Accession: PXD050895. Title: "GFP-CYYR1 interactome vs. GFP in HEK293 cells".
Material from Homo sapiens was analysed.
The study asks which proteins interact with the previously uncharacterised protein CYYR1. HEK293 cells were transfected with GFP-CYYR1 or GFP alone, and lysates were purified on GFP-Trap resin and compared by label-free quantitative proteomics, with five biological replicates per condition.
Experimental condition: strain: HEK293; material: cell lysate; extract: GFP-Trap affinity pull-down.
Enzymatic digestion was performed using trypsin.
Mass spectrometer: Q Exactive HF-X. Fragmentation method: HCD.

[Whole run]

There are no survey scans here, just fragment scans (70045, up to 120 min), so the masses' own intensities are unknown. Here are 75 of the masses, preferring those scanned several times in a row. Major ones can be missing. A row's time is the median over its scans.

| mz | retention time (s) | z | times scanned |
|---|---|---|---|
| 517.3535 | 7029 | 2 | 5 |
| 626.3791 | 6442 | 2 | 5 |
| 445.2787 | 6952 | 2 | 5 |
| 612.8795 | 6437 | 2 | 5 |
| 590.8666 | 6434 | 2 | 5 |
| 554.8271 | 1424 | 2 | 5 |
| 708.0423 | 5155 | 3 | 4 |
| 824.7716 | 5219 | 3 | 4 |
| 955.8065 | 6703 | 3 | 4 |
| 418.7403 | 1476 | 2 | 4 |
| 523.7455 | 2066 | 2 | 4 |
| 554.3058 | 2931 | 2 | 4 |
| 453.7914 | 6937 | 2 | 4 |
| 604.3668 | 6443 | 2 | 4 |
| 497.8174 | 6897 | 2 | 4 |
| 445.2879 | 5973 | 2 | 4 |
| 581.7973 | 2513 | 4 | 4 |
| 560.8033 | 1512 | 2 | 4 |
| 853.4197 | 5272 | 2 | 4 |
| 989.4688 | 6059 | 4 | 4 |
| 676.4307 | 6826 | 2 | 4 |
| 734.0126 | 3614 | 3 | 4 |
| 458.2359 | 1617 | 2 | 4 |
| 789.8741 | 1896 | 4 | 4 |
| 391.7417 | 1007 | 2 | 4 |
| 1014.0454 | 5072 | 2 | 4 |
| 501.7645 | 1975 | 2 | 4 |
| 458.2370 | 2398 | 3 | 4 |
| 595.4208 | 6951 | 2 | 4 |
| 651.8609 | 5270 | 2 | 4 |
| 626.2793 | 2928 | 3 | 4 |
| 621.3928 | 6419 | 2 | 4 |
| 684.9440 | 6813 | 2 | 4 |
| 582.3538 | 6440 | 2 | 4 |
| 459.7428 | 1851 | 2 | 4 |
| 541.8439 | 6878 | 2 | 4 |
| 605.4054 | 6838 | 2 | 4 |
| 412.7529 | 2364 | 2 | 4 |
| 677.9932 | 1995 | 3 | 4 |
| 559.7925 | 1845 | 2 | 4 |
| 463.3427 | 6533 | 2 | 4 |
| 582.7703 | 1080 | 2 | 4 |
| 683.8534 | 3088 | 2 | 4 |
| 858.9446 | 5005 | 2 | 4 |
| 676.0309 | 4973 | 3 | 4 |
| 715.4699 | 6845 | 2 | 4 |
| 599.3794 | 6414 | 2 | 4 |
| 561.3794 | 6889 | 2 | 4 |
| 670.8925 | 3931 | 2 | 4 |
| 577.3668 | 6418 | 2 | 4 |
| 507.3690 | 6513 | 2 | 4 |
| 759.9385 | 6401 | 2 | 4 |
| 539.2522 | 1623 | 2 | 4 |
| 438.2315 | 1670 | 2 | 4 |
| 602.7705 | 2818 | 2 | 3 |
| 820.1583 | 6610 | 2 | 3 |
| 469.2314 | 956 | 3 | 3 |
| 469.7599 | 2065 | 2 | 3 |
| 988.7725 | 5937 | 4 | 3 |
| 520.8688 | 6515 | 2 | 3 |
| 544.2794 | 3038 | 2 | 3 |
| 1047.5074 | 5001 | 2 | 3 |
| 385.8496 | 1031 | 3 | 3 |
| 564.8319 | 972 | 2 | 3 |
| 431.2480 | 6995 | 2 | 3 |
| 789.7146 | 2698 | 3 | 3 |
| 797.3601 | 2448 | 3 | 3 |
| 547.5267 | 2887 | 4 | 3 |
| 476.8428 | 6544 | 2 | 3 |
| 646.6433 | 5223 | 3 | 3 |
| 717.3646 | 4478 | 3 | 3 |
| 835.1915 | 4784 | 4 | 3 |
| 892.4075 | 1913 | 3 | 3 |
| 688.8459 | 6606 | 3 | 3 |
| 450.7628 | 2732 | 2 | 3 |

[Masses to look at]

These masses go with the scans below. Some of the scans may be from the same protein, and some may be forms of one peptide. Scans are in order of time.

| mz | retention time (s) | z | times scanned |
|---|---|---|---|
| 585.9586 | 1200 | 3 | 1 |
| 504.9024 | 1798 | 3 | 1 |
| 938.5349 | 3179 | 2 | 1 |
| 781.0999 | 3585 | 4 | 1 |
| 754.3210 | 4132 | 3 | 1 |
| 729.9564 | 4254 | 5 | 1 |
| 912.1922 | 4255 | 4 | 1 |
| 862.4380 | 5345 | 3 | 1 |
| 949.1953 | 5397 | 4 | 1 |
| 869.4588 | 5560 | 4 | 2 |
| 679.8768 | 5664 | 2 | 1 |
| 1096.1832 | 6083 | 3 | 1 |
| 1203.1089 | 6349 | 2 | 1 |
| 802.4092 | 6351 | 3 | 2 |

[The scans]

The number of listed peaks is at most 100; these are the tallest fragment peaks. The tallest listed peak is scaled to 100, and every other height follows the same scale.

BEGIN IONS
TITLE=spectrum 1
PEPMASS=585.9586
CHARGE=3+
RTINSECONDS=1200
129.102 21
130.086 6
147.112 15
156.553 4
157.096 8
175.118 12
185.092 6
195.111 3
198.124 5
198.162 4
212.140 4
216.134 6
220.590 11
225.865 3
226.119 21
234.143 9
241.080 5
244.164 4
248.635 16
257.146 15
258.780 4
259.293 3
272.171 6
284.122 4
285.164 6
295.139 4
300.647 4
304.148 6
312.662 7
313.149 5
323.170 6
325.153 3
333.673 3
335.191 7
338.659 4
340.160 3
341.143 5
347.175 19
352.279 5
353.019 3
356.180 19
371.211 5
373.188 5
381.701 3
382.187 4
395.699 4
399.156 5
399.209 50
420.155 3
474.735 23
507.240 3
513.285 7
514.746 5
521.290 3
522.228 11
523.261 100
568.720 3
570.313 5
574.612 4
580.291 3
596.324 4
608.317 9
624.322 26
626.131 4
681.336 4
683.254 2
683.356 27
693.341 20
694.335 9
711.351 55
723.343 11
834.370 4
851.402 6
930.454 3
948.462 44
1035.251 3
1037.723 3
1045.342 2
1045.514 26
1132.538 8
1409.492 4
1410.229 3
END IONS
Peptide matches:
1. RQNPQSPPQDSSVTSK [very strong]
Source protein: Protein deacetylase HDAC6 (HDAC6, Q9UBN7)
Explained peaks: 523.26 = y10²⁺ | 711.35 = b6 | 399.21 = b3 | 948.46 = y9 | 683.36 = a6 | 624.32 = b5 | 1045.51 = y10 | 474.74 = y9²⁺ | 226.12 = PQ internal | 129.10 = y1-H2O | 693.34 = b6-H2O | 347.18 = b6-H2O²⁺ | 356.18 = b6²⁺ | 248.64 = b4²⁺ | 147.11 = y1 | 723.34 = y7 | 608.32 = y6 | 694.34 = b6-NH3 | 234.14 = y2 | 157.10 = SP-CO internal | 1132.54 = y11 | 335.19 = y3 | 312.66 = b5²⁺ | 130.09 = y1-NH3 | 285.16 = b2 | 851.40 = y8 | 304.15 = b5-NH3²⁺ | 216.13 = y2-H2O | 323.17 = PPQ internal | 185.09 = SP internal | 371.21 = a3 | 514.75 = y10-NH3²⁺ | 313.15 = PQS internal | 198.12 = PQ-CO internal | 341.14 = PQD internal | 295.14 = PQS-H2O internal | 834.37 = y8-NH3 | 596.32 = a5 | 395.70 = b7-H2O²⁺ | 382.19 = b3-NH3 | 195.11 = PP internal | 580.29 = precursor-NH3³⁺ | 340.16 = QNP internal | 521.29 = y5 | 930.45 = y9-H2O

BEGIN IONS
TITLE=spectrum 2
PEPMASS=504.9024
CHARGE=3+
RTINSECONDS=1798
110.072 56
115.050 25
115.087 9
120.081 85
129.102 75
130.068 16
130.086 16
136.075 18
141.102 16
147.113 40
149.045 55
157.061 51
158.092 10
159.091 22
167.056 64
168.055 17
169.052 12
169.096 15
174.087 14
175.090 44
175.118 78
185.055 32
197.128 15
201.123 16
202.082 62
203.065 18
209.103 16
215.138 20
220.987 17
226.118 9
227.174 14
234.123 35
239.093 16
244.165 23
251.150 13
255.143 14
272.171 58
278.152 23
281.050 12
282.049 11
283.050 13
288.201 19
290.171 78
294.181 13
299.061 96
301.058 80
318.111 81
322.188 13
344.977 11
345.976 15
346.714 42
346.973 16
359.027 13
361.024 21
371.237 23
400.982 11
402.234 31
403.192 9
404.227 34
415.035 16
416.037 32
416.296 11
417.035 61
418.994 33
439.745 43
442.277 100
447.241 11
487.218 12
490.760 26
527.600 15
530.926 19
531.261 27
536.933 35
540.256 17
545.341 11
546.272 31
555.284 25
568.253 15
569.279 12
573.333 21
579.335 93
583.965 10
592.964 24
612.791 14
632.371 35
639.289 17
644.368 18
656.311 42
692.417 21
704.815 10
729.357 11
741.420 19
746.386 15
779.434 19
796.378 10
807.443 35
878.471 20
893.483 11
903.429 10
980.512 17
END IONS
Peptide matches:
1. SNSDESNFSEKLR [very strong]
Source protein: B-cell lymphoma/leukemia 10 (BCL10, O95999)
Explained peaks: 120.08 = imm F | 175.12 = y1 | 202.08 = b2 | 656.31 = y11²⁺ | 632.37 = y5 | 185.06 = b2-NH3 | 546.27 = y9-H2O²⁺ | 490.76 = y8²⁺ | 555.28 = y9²⁺ | 779.43 = y6 | 288.20 = y2 | 980.51 = y8 | 612.79 = y10²⁺ | 174.09 = a2 | 545.34 = y4 | 893.48 = y7 | 447.24 = y7²⁺ | 416.30 = y3 | 704.82 = y12-NH3²⁺ | 158.09 = y1-NH3

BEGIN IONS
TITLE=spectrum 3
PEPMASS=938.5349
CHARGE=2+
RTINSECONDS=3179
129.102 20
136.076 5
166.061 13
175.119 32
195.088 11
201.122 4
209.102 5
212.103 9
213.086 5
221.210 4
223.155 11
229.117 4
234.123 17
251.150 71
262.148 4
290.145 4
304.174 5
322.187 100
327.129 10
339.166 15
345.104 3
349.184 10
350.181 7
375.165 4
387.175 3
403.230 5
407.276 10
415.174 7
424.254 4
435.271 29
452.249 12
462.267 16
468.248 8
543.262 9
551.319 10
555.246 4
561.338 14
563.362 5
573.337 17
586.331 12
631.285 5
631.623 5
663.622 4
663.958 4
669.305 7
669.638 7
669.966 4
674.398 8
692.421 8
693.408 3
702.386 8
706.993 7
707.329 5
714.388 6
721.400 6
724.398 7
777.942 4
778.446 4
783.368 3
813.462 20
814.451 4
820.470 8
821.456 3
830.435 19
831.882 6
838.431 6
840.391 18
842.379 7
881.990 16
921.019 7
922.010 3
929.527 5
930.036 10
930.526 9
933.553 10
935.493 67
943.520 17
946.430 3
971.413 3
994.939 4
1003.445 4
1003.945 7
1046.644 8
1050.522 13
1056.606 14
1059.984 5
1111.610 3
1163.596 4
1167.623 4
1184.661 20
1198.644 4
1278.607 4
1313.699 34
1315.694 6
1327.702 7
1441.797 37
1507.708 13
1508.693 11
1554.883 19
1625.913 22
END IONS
Peptide matches:
1. LHAIKEQLIQEGLLDR [very strong]
Source protein: Protein deacetylase HDAC6 (HDAC6, Q9UBN7)
Explained peaks: 322.19 = b3 | 251.15 = b2 | 1441.80 = y12 | 1313.70 = y11 | 175.12 = y1 | 435.27 = b4 | 1625.91 = y14 | 1184.66 = y10 | 813.46 = y14²⁺ | 1554.88 = y13 | 830.44 = y7 | 943.52 = y8 | 573.34 = y5 | 881.99 = y15²⁺ | 1056.61 = y9 | 223.16 = a2 | 407.28 = a4 | 933.55 = b8 | 930.04 = precursor-NH3²⁺ | 702.39 = y6 | 820.47 = b7 | 1046.64 = b9 | 692.42 = b6 | 674.40 = b6-H2O | 721.40 = y12²⁺ | 304.17 = b3-H2O | 209.10 = HA internal | 929.53 = precursor-H2O²⁺ | 403.23 = y3 | 563.36 = b5 | 290.15 = y2 | 229.12 = LD internal | 1167.62 = y10-NH3 | 778.45 = y13²⁺ M+1 | 201.12 = LD-CO internal | 777.94 = y13²⁺
Another precursor seems to contribute: HGGYKPSDEHKTDLNPDNLQGGDDLDPNYVLSSR (4+, m/z 939.19): 195.09 = b2 | 262.15 = y2 | 349.18 = y3 | 415.17 = b4 | 462.27 = y4 | 561.34 = y5 | 724.40 = y6 | 842.38 = b8 | 935.49 = y8 | 1050.52 = y9 | 1163.60 = y10 | 1507.71 = y14

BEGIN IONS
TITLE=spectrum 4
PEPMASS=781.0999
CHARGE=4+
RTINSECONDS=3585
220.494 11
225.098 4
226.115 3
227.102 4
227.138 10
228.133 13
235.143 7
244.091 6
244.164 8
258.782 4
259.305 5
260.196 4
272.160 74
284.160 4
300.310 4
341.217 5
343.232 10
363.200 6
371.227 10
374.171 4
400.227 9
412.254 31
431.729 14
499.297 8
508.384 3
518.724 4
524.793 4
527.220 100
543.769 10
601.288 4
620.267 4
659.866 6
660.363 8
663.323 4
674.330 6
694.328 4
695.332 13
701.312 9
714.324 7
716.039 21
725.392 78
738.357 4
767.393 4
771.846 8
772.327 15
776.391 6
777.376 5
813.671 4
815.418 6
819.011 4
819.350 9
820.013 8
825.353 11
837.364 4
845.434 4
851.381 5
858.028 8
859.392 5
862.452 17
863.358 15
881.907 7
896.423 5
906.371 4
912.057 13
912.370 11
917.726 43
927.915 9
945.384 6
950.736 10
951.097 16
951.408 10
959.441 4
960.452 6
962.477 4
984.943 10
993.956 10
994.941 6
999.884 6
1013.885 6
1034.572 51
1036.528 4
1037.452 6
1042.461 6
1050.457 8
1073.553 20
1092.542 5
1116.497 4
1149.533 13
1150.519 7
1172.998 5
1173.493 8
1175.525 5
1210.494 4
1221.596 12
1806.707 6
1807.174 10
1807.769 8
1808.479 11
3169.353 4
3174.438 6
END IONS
Peptide matches:
1. TGLVYDQNMMNHCNLWDSHHPEVPQR [very strong]
Source protein: Protein deacetylase HDAC6 (HDAC6, Q9UBN7)
Explained peaks: 725.39 = y6 | 272.16 = b3 | 917.73 = y22³⁺ | 862.45 = y7 | 863.36 = y21³⁺ | 431.73 = y7²⁺ | 950.74 = y23³⁺ | 984.94 = y16²⁺ | 543.77 = y9²⁺ | 371.23 = b4 | 343.23 = a4 | 927.92 = y15²⁺ | 400.23 = y3 | 1173.49 = y19²⁺ M+1 | 1050.46 = y17²⁺ | 244.16 = a3 | 499.30 = y4 | 363.20 = y6²⁺ | 859.39 = y14²⁺ | 1173.00 = y19²⁺ | 777.38 = b7 | 601.29 = y10²⁺ | 694.33 = y11²⁺ | 845.43 = y7-NH3

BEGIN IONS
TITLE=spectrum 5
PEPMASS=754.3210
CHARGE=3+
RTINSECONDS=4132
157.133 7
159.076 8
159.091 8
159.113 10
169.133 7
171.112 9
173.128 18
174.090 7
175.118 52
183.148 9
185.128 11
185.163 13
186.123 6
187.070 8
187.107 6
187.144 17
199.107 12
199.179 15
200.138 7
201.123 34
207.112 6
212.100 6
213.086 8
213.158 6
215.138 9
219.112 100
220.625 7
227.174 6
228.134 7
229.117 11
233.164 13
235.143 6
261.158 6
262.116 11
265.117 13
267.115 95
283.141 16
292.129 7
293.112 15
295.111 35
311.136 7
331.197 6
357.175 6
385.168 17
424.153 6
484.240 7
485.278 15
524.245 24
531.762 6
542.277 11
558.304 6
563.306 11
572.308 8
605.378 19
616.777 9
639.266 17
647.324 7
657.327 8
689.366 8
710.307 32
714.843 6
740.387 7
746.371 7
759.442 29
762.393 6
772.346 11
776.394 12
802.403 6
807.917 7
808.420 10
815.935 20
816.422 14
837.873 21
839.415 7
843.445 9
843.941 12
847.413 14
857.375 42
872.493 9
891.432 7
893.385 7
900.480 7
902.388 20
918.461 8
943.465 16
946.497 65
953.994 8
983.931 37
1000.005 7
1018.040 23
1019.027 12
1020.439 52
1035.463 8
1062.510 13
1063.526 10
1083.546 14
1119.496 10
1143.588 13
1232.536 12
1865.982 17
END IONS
Peptide matches:
1. YMYEMDDTEHPEDGIFIR [very strong]
Source protein: Mitotic checkpoint protein BUB3 (BUB3, O43684)
Explained peaks: 267.12 = a2 | 946.50 = y8 | 175.12 = y1 | 983.93 = y16²⁺ | 295.11 = b2 | 837.87 = y14²⁺ | 902.39 = y15²⁺ | 605.38 = y5 | 1083.55 = y9 | 772.35 = y13²⁺ | 542.28 = y9²⁺ | 657.33 = y11²⁺ | 893.39 = y15-H2O²⁺ | 714.84 = y12²⁺ | 424.15 = MYE internal

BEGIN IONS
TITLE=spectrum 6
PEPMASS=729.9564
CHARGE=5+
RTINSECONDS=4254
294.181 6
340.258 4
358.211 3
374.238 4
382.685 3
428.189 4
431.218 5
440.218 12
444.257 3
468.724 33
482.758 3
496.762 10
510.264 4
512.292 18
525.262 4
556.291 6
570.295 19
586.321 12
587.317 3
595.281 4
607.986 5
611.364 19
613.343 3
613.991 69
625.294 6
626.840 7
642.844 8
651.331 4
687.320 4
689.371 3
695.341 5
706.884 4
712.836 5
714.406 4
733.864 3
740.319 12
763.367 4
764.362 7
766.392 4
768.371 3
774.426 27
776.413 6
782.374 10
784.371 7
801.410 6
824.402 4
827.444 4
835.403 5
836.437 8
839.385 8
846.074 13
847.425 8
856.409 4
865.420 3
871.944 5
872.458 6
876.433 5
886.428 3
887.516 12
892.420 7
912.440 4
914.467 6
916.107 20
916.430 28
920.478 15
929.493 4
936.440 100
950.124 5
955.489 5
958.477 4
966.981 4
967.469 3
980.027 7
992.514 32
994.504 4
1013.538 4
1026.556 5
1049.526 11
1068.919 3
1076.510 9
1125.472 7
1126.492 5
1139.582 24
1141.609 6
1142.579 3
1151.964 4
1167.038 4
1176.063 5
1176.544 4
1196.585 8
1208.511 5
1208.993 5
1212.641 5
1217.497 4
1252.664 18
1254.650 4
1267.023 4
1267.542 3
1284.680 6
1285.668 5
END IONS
Peptide matches:
1. ILIVDWDVHHGNGTQHM(+15.99)FEDDPSVLYVSLHR [weak]
Source protein: Protein deacetylase HDAC6 (HDAC6, Q9UBN7), if the peptide is right
Explained peaks: 774.43 = y6 | 611.36 = y5 | 512.29 = y4 | 887.52 = y7 | 1285.67 = b11 | 912.44 = y15²⁺ | 340.26 = b3 | 444.26 = y7²⁺

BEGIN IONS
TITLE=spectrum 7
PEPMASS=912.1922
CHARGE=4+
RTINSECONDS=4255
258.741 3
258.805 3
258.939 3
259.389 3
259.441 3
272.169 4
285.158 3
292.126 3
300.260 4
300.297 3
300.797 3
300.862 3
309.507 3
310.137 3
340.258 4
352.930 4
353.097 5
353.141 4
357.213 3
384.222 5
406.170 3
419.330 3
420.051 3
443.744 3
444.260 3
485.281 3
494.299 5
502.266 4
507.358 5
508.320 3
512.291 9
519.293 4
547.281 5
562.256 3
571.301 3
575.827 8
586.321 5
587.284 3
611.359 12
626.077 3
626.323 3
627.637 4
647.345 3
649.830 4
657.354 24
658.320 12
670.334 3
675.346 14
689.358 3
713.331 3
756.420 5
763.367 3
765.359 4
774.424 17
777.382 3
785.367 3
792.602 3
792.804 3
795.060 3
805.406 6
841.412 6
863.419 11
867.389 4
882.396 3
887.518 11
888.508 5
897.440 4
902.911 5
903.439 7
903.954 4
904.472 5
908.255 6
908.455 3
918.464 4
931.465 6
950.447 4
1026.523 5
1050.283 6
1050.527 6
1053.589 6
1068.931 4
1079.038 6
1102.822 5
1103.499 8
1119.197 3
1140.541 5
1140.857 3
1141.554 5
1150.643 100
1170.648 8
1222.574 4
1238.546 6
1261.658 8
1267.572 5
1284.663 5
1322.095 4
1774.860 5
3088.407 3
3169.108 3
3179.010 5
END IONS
Peptide matches:
1. ILIVDWDVHHGNGTQHM(+15.99)FEDDPSVLYVSLHR [weak]
Source protein: Protein deacetylase HDAC6 (HDAC6, Q9UBN7), if the peptide is right
Explained peaks: 774.42 = y6 | 611.36 = y5 | 887.52 = y7 | 512.29 = y4 | 1170.65 = y10 | 903.44 = b16-NH3²⁺ | 1238.55 = b21²⁺ | 1102.82 = y28³⁺ | 756.42 = y6-H2O | 1140.54 = y29³⁺ | 1322.10 = b23-NH3²⁺ | 340.26 = b3 | 444.26 = y7²⁺ | 485.28 = y8-NH3²⁺

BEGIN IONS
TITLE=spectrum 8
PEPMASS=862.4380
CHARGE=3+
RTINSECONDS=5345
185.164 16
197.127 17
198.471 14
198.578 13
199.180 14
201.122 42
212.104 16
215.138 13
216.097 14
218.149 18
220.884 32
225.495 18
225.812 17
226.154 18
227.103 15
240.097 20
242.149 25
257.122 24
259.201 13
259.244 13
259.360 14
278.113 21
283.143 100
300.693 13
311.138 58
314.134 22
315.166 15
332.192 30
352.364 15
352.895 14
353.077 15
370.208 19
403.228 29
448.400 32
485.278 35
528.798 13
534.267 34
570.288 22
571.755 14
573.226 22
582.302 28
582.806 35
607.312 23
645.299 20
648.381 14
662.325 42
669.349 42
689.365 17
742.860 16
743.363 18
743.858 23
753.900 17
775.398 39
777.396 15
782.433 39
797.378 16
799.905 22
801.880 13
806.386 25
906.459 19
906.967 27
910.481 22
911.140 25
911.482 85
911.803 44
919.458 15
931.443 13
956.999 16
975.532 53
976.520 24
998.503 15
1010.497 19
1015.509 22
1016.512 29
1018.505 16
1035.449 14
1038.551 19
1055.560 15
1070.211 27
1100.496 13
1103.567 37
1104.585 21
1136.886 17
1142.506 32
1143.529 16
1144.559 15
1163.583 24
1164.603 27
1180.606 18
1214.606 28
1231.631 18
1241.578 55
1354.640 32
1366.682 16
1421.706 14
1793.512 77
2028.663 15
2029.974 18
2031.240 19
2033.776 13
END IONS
Peptide matches:
1. FYFDPKQTDVLQQLSIQMANAK [very strong]
Source protein: Cytoplasmic dynein 1 heavy chain 1 (DYNC1H1, Q14204)
Explained peaks: 283.14 = a2 | 311.14 = b2 | 1241.58 = b10 | 975.53 = y9 | 201.12 = y2-NH3 | 662.33 = y6 | 669.35 = PKQTDV internal | 775.40 = y7 | 1103.57 = y10 | 534.27 = y5 | 1142.51 = b9 | 1354.64 = b11 | 332.19 = y3 | 403.23 = y4 | 1214.61 = y11-NH3 | 257.12 = ANA internal | 607.31 = y11-H2O²⁺ | 570.29 = PKQTD internal | 573.23 = b4 | 645.30 = y6-NH3 | 370.21 = LQQ internal | 1231.63 = y11 | 218.15 = y2 | 797.38 = b13-NH3²⁺ | 315.17 = y3-NH3 | 1055.56 = y19-H2O²⁺ | 571.76 = b9²⁺

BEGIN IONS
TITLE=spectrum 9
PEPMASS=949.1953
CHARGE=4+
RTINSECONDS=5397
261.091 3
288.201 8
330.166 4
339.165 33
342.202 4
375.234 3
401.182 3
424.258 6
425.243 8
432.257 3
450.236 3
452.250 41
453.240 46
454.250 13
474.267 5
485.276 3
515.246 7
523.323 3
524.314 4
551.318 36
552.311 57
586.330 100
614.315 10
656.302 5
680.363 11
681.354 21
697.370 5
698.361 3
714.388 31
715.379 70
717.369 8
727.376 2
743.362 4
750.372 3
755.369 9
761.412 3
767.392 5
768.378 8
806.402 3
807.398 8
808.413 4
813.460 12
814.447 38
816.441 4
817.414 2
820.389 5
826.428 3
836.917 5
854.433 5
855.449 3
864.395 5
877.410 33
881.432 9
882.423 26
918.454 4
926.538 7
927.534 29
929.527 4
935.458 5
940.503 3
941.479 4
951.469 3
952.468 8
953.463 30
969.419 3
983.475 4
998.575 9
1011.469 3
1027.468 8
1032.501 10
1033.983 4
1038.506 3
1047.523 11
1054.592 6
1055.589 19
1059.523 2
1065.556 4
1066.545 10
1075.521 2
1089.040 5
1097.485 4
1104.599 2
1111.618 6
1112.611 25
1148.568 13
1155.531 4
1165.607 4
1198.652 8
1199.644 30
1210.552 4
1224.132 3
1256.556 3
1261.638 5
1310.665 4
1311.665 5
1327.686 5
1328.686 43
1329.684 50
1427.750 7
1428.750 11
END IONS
Peptide matches:
1. FAEKEELM(+15.99)LVHSLEYIDLMETTQYM(+15.99)NEGELR [strong]
Source protein: Protein deacetylase HDAC6 (HDAC6, Q9UBN7)
Explained peaks: 1032.50 = b17²⁺ | 1027.47 = y8 | 288.20 = y2 | 864.40 = y7 | 1089.04 = b18²⁺ | 836.92 = b14²⁺ | 474.27 = y4 | 1210.55 = b20-NH3²⁺ | 918.45 = b15²⁺ | 1155.53 = y9 | 1256.56 = y10

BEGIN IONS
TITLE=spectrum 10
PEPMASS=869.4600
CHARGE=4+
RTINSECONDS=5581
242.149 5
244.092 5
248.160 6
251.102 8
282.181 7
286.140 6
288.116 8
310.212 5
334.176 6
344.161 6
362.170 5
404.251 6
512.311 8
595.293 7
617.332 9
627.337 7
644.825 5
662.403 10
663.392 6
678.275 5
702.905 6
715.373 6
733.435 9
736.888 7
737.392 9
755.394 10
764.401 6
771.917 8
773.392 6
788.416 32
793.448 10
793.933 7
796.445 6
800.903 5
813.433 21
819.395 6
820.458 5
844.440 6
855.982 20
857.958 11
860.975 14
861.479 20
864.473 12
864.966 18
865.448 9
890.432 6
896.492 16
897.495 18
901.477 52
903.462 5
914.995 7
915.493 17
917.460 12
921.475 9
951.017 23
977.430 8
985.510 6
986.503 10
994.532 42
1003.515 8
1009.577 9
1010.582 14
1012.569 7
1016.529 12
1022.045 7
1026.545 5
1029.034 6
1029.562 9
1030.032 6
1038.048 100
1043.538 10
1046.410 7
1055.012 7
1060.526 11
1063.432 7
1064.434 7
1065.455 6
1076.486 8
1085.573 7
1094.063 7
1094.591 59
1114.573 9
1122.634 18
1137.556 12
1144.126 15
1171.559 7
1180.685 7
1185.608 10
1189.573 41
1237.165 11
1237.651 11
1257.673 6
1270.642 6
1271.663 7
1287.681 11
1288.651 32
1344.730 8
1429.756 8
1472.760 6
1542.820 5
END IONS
Peptide matches: no reliable match

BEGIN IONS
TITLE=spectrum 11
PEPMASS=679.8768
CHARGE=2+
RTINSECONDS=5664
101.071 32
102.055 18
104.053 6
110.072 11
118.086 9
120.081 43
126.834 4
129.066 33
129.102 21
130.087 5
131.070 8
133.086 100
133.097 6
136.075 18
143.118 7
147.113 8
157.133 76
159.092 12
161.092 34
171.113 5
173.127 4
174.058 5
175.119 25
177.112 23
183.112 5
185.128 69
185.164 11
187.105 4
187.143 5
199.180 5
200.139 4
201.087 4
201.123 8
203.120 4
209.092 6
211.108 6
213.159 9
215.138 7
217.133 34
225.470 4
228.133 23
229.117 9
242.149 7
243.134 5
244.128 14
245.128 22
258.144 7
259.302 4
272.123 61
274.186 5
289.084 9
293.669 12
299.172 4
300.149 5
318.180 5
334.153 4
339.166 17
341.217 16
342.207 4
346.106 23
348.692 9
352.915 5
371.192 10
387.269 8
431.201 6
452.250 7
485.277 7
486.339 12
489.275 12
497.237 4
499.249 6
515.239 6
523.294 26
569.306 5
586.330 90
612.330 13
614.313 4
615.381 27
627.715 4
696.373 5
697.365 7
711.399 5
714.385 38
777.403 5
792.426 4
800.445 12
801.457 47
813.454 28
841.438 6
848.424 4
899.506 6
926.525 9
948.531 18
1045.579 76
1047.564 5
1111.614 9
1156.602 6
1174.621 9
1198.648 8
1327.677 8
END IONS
Peptide matches:
1. ALEPFWEVLVR [very strong]
Source protein: Protein deacetylase HDAC6 (HDAC6, Q9UBN7)
Explained peaks: 157.13 = a2 | 1045.58 = y8 | 185.13 = b2 | 801.46 = y6 | 120.08 = imm F | 615.38 = y5 | 523.29 = y8²⁺ | 175.12 = y1 | 948.53 = y7 | 102.06 = imm E | 486.34 = y4 | 159.09 = imm W | 1174.62 = y9 | 387.27 = y3 | 1156.60 = y9-H2O | 274.19 = y2

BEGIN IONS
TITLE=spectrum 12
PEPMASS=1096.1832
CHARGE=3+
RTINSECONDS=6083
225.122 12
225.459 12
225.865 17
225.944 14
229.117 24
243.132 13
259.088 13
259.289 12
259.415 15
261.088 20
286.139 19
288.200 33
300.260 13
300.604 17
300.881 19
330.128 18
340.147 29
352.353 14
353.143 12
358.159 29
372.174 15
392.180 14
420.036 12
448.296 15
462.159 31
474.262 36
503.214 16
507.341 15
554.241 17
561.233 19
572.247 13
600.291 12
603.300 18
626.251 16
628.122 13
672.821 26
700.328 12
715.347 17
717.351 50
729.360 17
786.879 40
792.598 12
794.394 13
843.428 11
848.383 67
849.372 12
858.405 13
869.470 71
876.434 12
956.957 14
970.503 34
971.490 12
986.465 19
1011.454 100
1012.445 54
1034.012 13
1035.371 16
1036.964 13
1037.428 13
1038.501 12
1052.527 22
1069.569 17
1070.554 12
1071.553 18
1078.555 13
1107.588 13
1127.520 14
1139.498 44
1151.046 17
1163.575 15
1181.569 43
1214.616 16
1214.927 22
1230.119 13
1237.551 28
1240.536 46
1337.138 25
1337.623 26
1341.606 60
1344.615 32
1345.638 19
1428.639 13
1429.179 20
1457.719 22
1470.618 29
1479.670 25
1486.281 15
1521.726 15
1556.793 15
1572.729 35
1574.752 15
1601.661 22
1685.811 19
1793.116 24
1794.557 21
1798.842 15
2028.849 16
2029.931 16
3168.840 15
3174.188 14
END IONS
Peptide matches:
1. EELMLVHSLEYIDLMETTQYMNEGELR [very strong]
Source protein: Protein deacetylase HDAC6 (HDAC6, Q9UBN7)
Explained peaks: 1011.45 = y8 | 848.38 = y7 | 1341.61 = y11 | 717.35 = y6 | 1240.54 = y10 | 1139.50 = y9 | 1181.57 = b10 | 786.88 = b13²⁺ | 474.26 = y4 | 1572.73 = b13 | 288.20 = y2 | 1344.62 = b11 | 1470.62 = y12 | 672.82 = b11²⁺ | 229.12 = y4-NH3²⁺ | 1457.72 = b12 | 1601.66 = y13 | 1052.53 = b9 | 1685.81 = b14 | 603.30 = y5 | 729.36 = b12²⁺ | 715.35 = b6 | 503.21 = b4 | 1798.84 = b15-H2O | 372.17 = b3 | 1163.58 = b10-H2O | 392.18 = YID internal | 259.09 = b2 | 849.37 = y14-NH3²⁺ | 700.33 = y6-NH3 | 843.43 = b14²⁺

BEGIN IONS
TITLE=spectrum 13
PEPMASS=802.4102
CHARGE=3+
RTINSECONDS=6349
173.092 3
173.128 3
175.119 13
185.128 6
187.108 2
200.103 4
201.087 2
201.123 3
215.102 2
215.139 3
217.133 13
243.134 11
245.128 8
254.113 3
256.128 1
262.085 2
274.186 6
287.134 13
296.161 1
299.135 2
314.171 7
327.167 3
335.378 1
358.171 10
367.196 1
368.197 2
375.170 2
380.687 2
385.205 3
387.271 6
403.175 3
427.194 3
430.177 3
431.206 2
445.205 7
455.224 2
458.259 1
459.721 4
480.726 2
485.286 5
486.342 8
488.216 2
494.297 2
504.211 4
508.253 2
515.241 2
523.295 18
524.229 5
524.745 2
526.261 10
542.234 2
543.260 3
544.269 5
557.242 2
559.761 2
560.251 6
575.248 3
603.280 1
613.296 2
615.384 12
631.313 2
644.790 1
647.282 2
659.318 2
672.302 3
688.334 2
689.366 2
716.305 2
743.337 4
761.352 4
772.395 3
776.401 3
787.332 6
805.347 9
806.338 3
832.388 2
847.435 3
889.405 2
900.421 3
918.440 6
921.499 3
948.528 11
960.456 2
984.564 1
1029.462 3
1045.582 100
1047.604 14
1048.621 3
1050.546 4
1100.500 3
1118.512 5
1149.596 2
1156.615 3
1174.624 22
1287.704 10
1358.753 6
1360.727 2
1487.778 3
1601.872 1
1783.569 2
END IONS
Against scan 11, this peptide measures about 1046.47 Da heavier. Shared peaks include that scan's y2, y3, y4, y5, y7, y8, y8²⁺ and y9.
Peptide matches:
1. SAQASVSCALEALEPFWEVLVR [very strong]
Source protein: Protein deacetylase HDAC6 (HDAC6, Q9UBN7)
Explained peaks: 1045.58 = y8 | 1174.62 = y9 | 523.30 = y8²⁺ | 287.13 = b3 | 217.13 = PF-CO internal | 175.12 = y1 | 615.38 = y5 | 243.13 = LE internal | 948.53 = y7 | 526.26 = b6-H2O | 1287.70 = y10 | 358.17 = b4 | 805.35 = b9 | 245.13 = PF internal | 486.34 = y4 | 445.21 = b5 | 314.17 = ALE internal | 185.13 = AL internal | 1358.75 = y11 | 560.25 = EPFW internal | 787.33 = b9-H2O | 274.19 = y2 | 918.44 = b10 | 387.27 = y3 | 1118.51 = b12 | 544.27 = b6 | 200.10 = AQ internal | 1156.62 = y9-H2O | 1100.50 = b12-H2O | 215.14 = LE-CO internal | 1487.78 = y12 | 427.19 = b5-H2O | 900.42 = b10-H2O | 1029.46 = b11-H2O | 385.21 = ALEA internal | 173.09 = EA-CO internal | 631.31 = b7 | 716.31 = b8-H2O | 659.32 = PFWEV internal | 201.09 = EA internal | 187.11 = SV internal | 431.21 = PFW internal | 375.17 = SCAL internal | 613.30 = b7-H2O | 262.09 = SCA internal | 296.16 = ALE-H2O internal

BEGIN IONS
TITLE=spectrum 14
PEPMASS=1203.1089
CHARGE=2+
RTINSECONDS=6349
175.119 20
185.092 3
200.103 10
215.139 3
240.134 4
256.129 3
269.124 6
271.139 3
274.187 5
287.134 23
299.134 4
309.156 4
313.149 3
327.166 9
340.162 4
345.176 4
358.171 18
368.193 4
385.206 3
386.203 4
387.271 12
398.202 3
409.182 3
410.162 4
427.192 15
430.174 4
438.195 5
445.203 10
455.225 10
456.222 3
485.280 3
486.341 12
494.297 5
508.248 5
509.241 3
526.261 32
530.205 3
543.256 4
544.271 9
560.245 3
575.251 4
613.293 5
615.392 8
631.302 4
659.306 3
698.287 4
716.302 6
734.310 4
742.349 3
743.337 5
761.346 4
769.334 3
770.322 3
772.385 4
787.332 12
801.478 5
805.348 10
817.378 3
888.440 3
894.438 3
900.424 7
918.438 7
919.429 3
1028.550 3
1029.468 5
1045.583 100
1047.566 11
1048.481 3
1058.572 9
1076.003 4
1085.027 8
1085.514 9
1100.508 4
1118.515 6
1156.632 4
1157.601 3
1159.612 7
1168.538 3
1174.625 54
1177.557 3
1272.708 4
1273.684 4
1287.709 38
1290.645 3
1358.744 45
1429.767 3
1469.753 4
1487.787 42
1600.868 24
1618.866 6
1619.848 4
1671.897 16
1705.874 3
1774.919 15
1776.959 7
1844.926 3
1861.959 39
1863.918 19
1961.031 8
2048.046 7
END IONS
The same neutral mass as scan 13, in a different charge state and at about the same time. Shared peaks include scan 13's y2, y3, y4, y8, y9, y10, y11 and y12.
Peptide matches:
1. SAQASVSCALEALEPFWEVLVR [very strong]
Source protein: Protein deacetylase HDAC6 (HDAC6, Q9UBN7)
Explained peaks: 1045.58 = y8 | 1174.63 = y9 | 1358.74 = y11 | 1487.79 = y12 | 1861.96 = y16 | 1287.71 = y10 | 526.26 = b6-H2O | 1600.87 = y13 | 287.13 = b3 | 175.12 = y1 | 358.17 = b4 | 1671.90 = y14 | 427.19 = b5-H2O | 1774.92 = y15 | 387.27 = y3 | 787.33 = b9-H2O | 486.34 = y4 | 200.10 = AQ internal | 445.20 = b5 | 805.35 = b9 | 544.27 = b6 | 1961.03 = y17 | 900.42 = b10-H2O | 2048.05 = y18 | 918.44 = b10 | 1118.52 = b12 | 716.30 = b8-H2O | 269.12 = b3-H2O | 1029.47 = b11-H2O | 613.29 = b7-H2O | 274.19 = y2 | 631.30 = b7 | 345.18 = ASVS internal | 340.16 = b4-H2O | 1100.51 = b12-H2O | 734.31 = b8 | 386.20 = QASV internal | 1157.60 = y9-NH3 | 271.14 = AQA internal | 385.21 = ALEA internal | 1844.93 = y16-NH3 | 1028.55 = y8-NH3

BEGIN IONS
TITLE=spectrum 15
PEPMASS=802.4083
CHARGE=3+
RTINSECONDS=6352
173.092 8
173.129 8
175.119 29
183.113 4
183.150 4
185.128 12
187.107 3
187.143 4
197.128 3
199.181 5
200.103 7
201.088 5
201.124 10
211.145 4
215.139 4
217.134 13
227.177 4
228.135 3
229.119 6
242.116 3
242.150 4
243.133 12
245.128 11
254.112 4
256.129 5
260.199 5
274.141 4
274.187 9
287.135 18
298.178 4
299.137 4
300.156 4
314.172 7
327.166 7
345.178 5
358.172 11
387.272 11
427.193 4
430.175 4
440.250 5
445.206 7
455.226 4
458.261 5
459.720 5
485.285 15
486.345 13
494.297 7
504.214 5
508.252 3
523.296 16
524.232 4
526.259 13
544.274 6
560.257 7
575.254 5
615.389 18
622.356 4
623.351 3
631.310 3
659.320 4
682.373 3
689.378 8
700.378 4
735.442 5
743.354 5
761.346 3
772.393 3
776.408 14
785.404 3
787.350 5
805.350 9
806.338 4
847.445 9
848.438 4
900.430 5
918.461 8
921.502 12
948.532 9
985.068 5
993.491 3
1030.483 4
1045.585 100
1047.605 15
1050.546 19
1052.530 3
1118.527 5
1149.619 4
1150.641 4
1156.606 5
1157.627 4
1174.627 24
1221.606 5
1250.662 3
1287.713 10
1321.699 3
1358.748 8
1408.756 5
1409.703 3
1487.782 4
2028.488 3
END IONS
The same neutral mass as scan 14, in a different charge state and at about the same time. The peaks in common include scan 14's y2, y3, y4, y8, y9, y10, y11 and y12.
Peptide matches:
1. SAQASVSCALEALEPFWEVLVR [very strong]
Source protein: Protein deacetylase HDAC6 (HDAC6, Q9UBN7)
Explained peaks: 1045.59 = y8 | 175.12 = y1 | 1174.63 = y9 | 615.39 = y5 | 287.14 = b3 | 523.30 = y8²⁺ | 217.13 = PF-CO internal | 526.26 = b6-H2O | 486.35 = y4 | 243.13 = LE internal | 185.13 = AL internal | 358.17 = b4 | 387.27 = y3 | 245.13 = PF internal | 201.12 = EV-CO internal | 1287.71 = y10 | 948.53 = y7 | 274.19 = y2 | 805.35 = b9 | 173.09 = EA-CO internal | 1358.75 = y11 | 314.17 = ALE internal | 200.10 = AQ internal | 445.21 = b5 | 229.12 = EV internal | 544.27 = b6 | 900.43 = b10-H2O | 345.18 = ASVS internal | 787.35 = b9-H2O | 201.09 = EA internal | 1156.61 = y9-H2O | 1118.53 = b12 | 256.13 = SVS-H2O internal | 1487.78 = y12 | 215.14 = LE-CO internal | 659.32 = PFWEV internal | 427.19 = b5-H2O | 274.14 = SVS internal | 187.11 = SV internal | 631.31 = b7

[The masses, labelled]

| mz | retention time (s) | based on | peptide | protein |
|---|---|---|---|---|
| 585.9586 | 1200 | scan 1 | RQNPQSPPQDSSVTSK | HDAC6 |
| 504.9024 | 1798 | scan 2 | SNSDESNFSEKLR | BCL10 |
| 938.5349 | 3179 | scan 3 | LHAIKEQLIQEGLLDR | HDAC6 |
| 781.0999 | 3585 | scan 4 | TGLVYDQNMMNHCNLWDSHHPEVPQR | HDAC6 |
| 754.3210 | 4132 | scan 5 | YMYEMDDTEHPEDGIFIR | BUB3 |
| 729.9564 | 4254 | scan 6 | ILIVDWDVHHGNGTQHM(+15.99)FEDDPSVLYVSLHR (uncertain) | HDAC6, if the peptide is right |
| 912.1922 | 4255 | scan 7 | ILIVDWDVHHGNGTQHM(+15.99)FEDDPSVLYVSLHR (uncertain) | HDAC6, if the peptide is right |
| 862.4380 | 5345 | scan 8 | FYFDPKQTDVLQQLSIQMANAK | DYNC1H1 |
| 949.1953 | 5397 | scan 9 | FAEKEELM(+15.99)LVHSLEYIDLMETTQYM(+15.99)NEGELR | HDAC6 |
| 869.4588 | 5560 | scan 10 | unknown | - |
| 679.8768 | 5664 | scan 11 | ALEPFWEVLVR | HDAC6 |
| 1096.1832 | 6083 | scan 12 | EELMLVHSLEYIDLMETTQYMNEGELR | HDAC6 |
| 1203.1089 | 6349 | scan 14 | SAQASVSCALEALEPFWEVLVR | HDAC6 |
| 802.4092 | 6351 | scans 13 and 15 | SAQASVSCALEALEPFWEVLVR | HDAC6 |

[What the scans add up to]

- Scans 1, 3, 4, 9, 11, 12, 13, 14 and 15: 7 peptides of Protein deacetylase HDAC6 (HDAC6, Q9UBN7). These scans cover residues 17-32, 112-127, 135-165, 419-440 and 481-506 of its 1215 residues. Scans 6 and 7 may belong here too.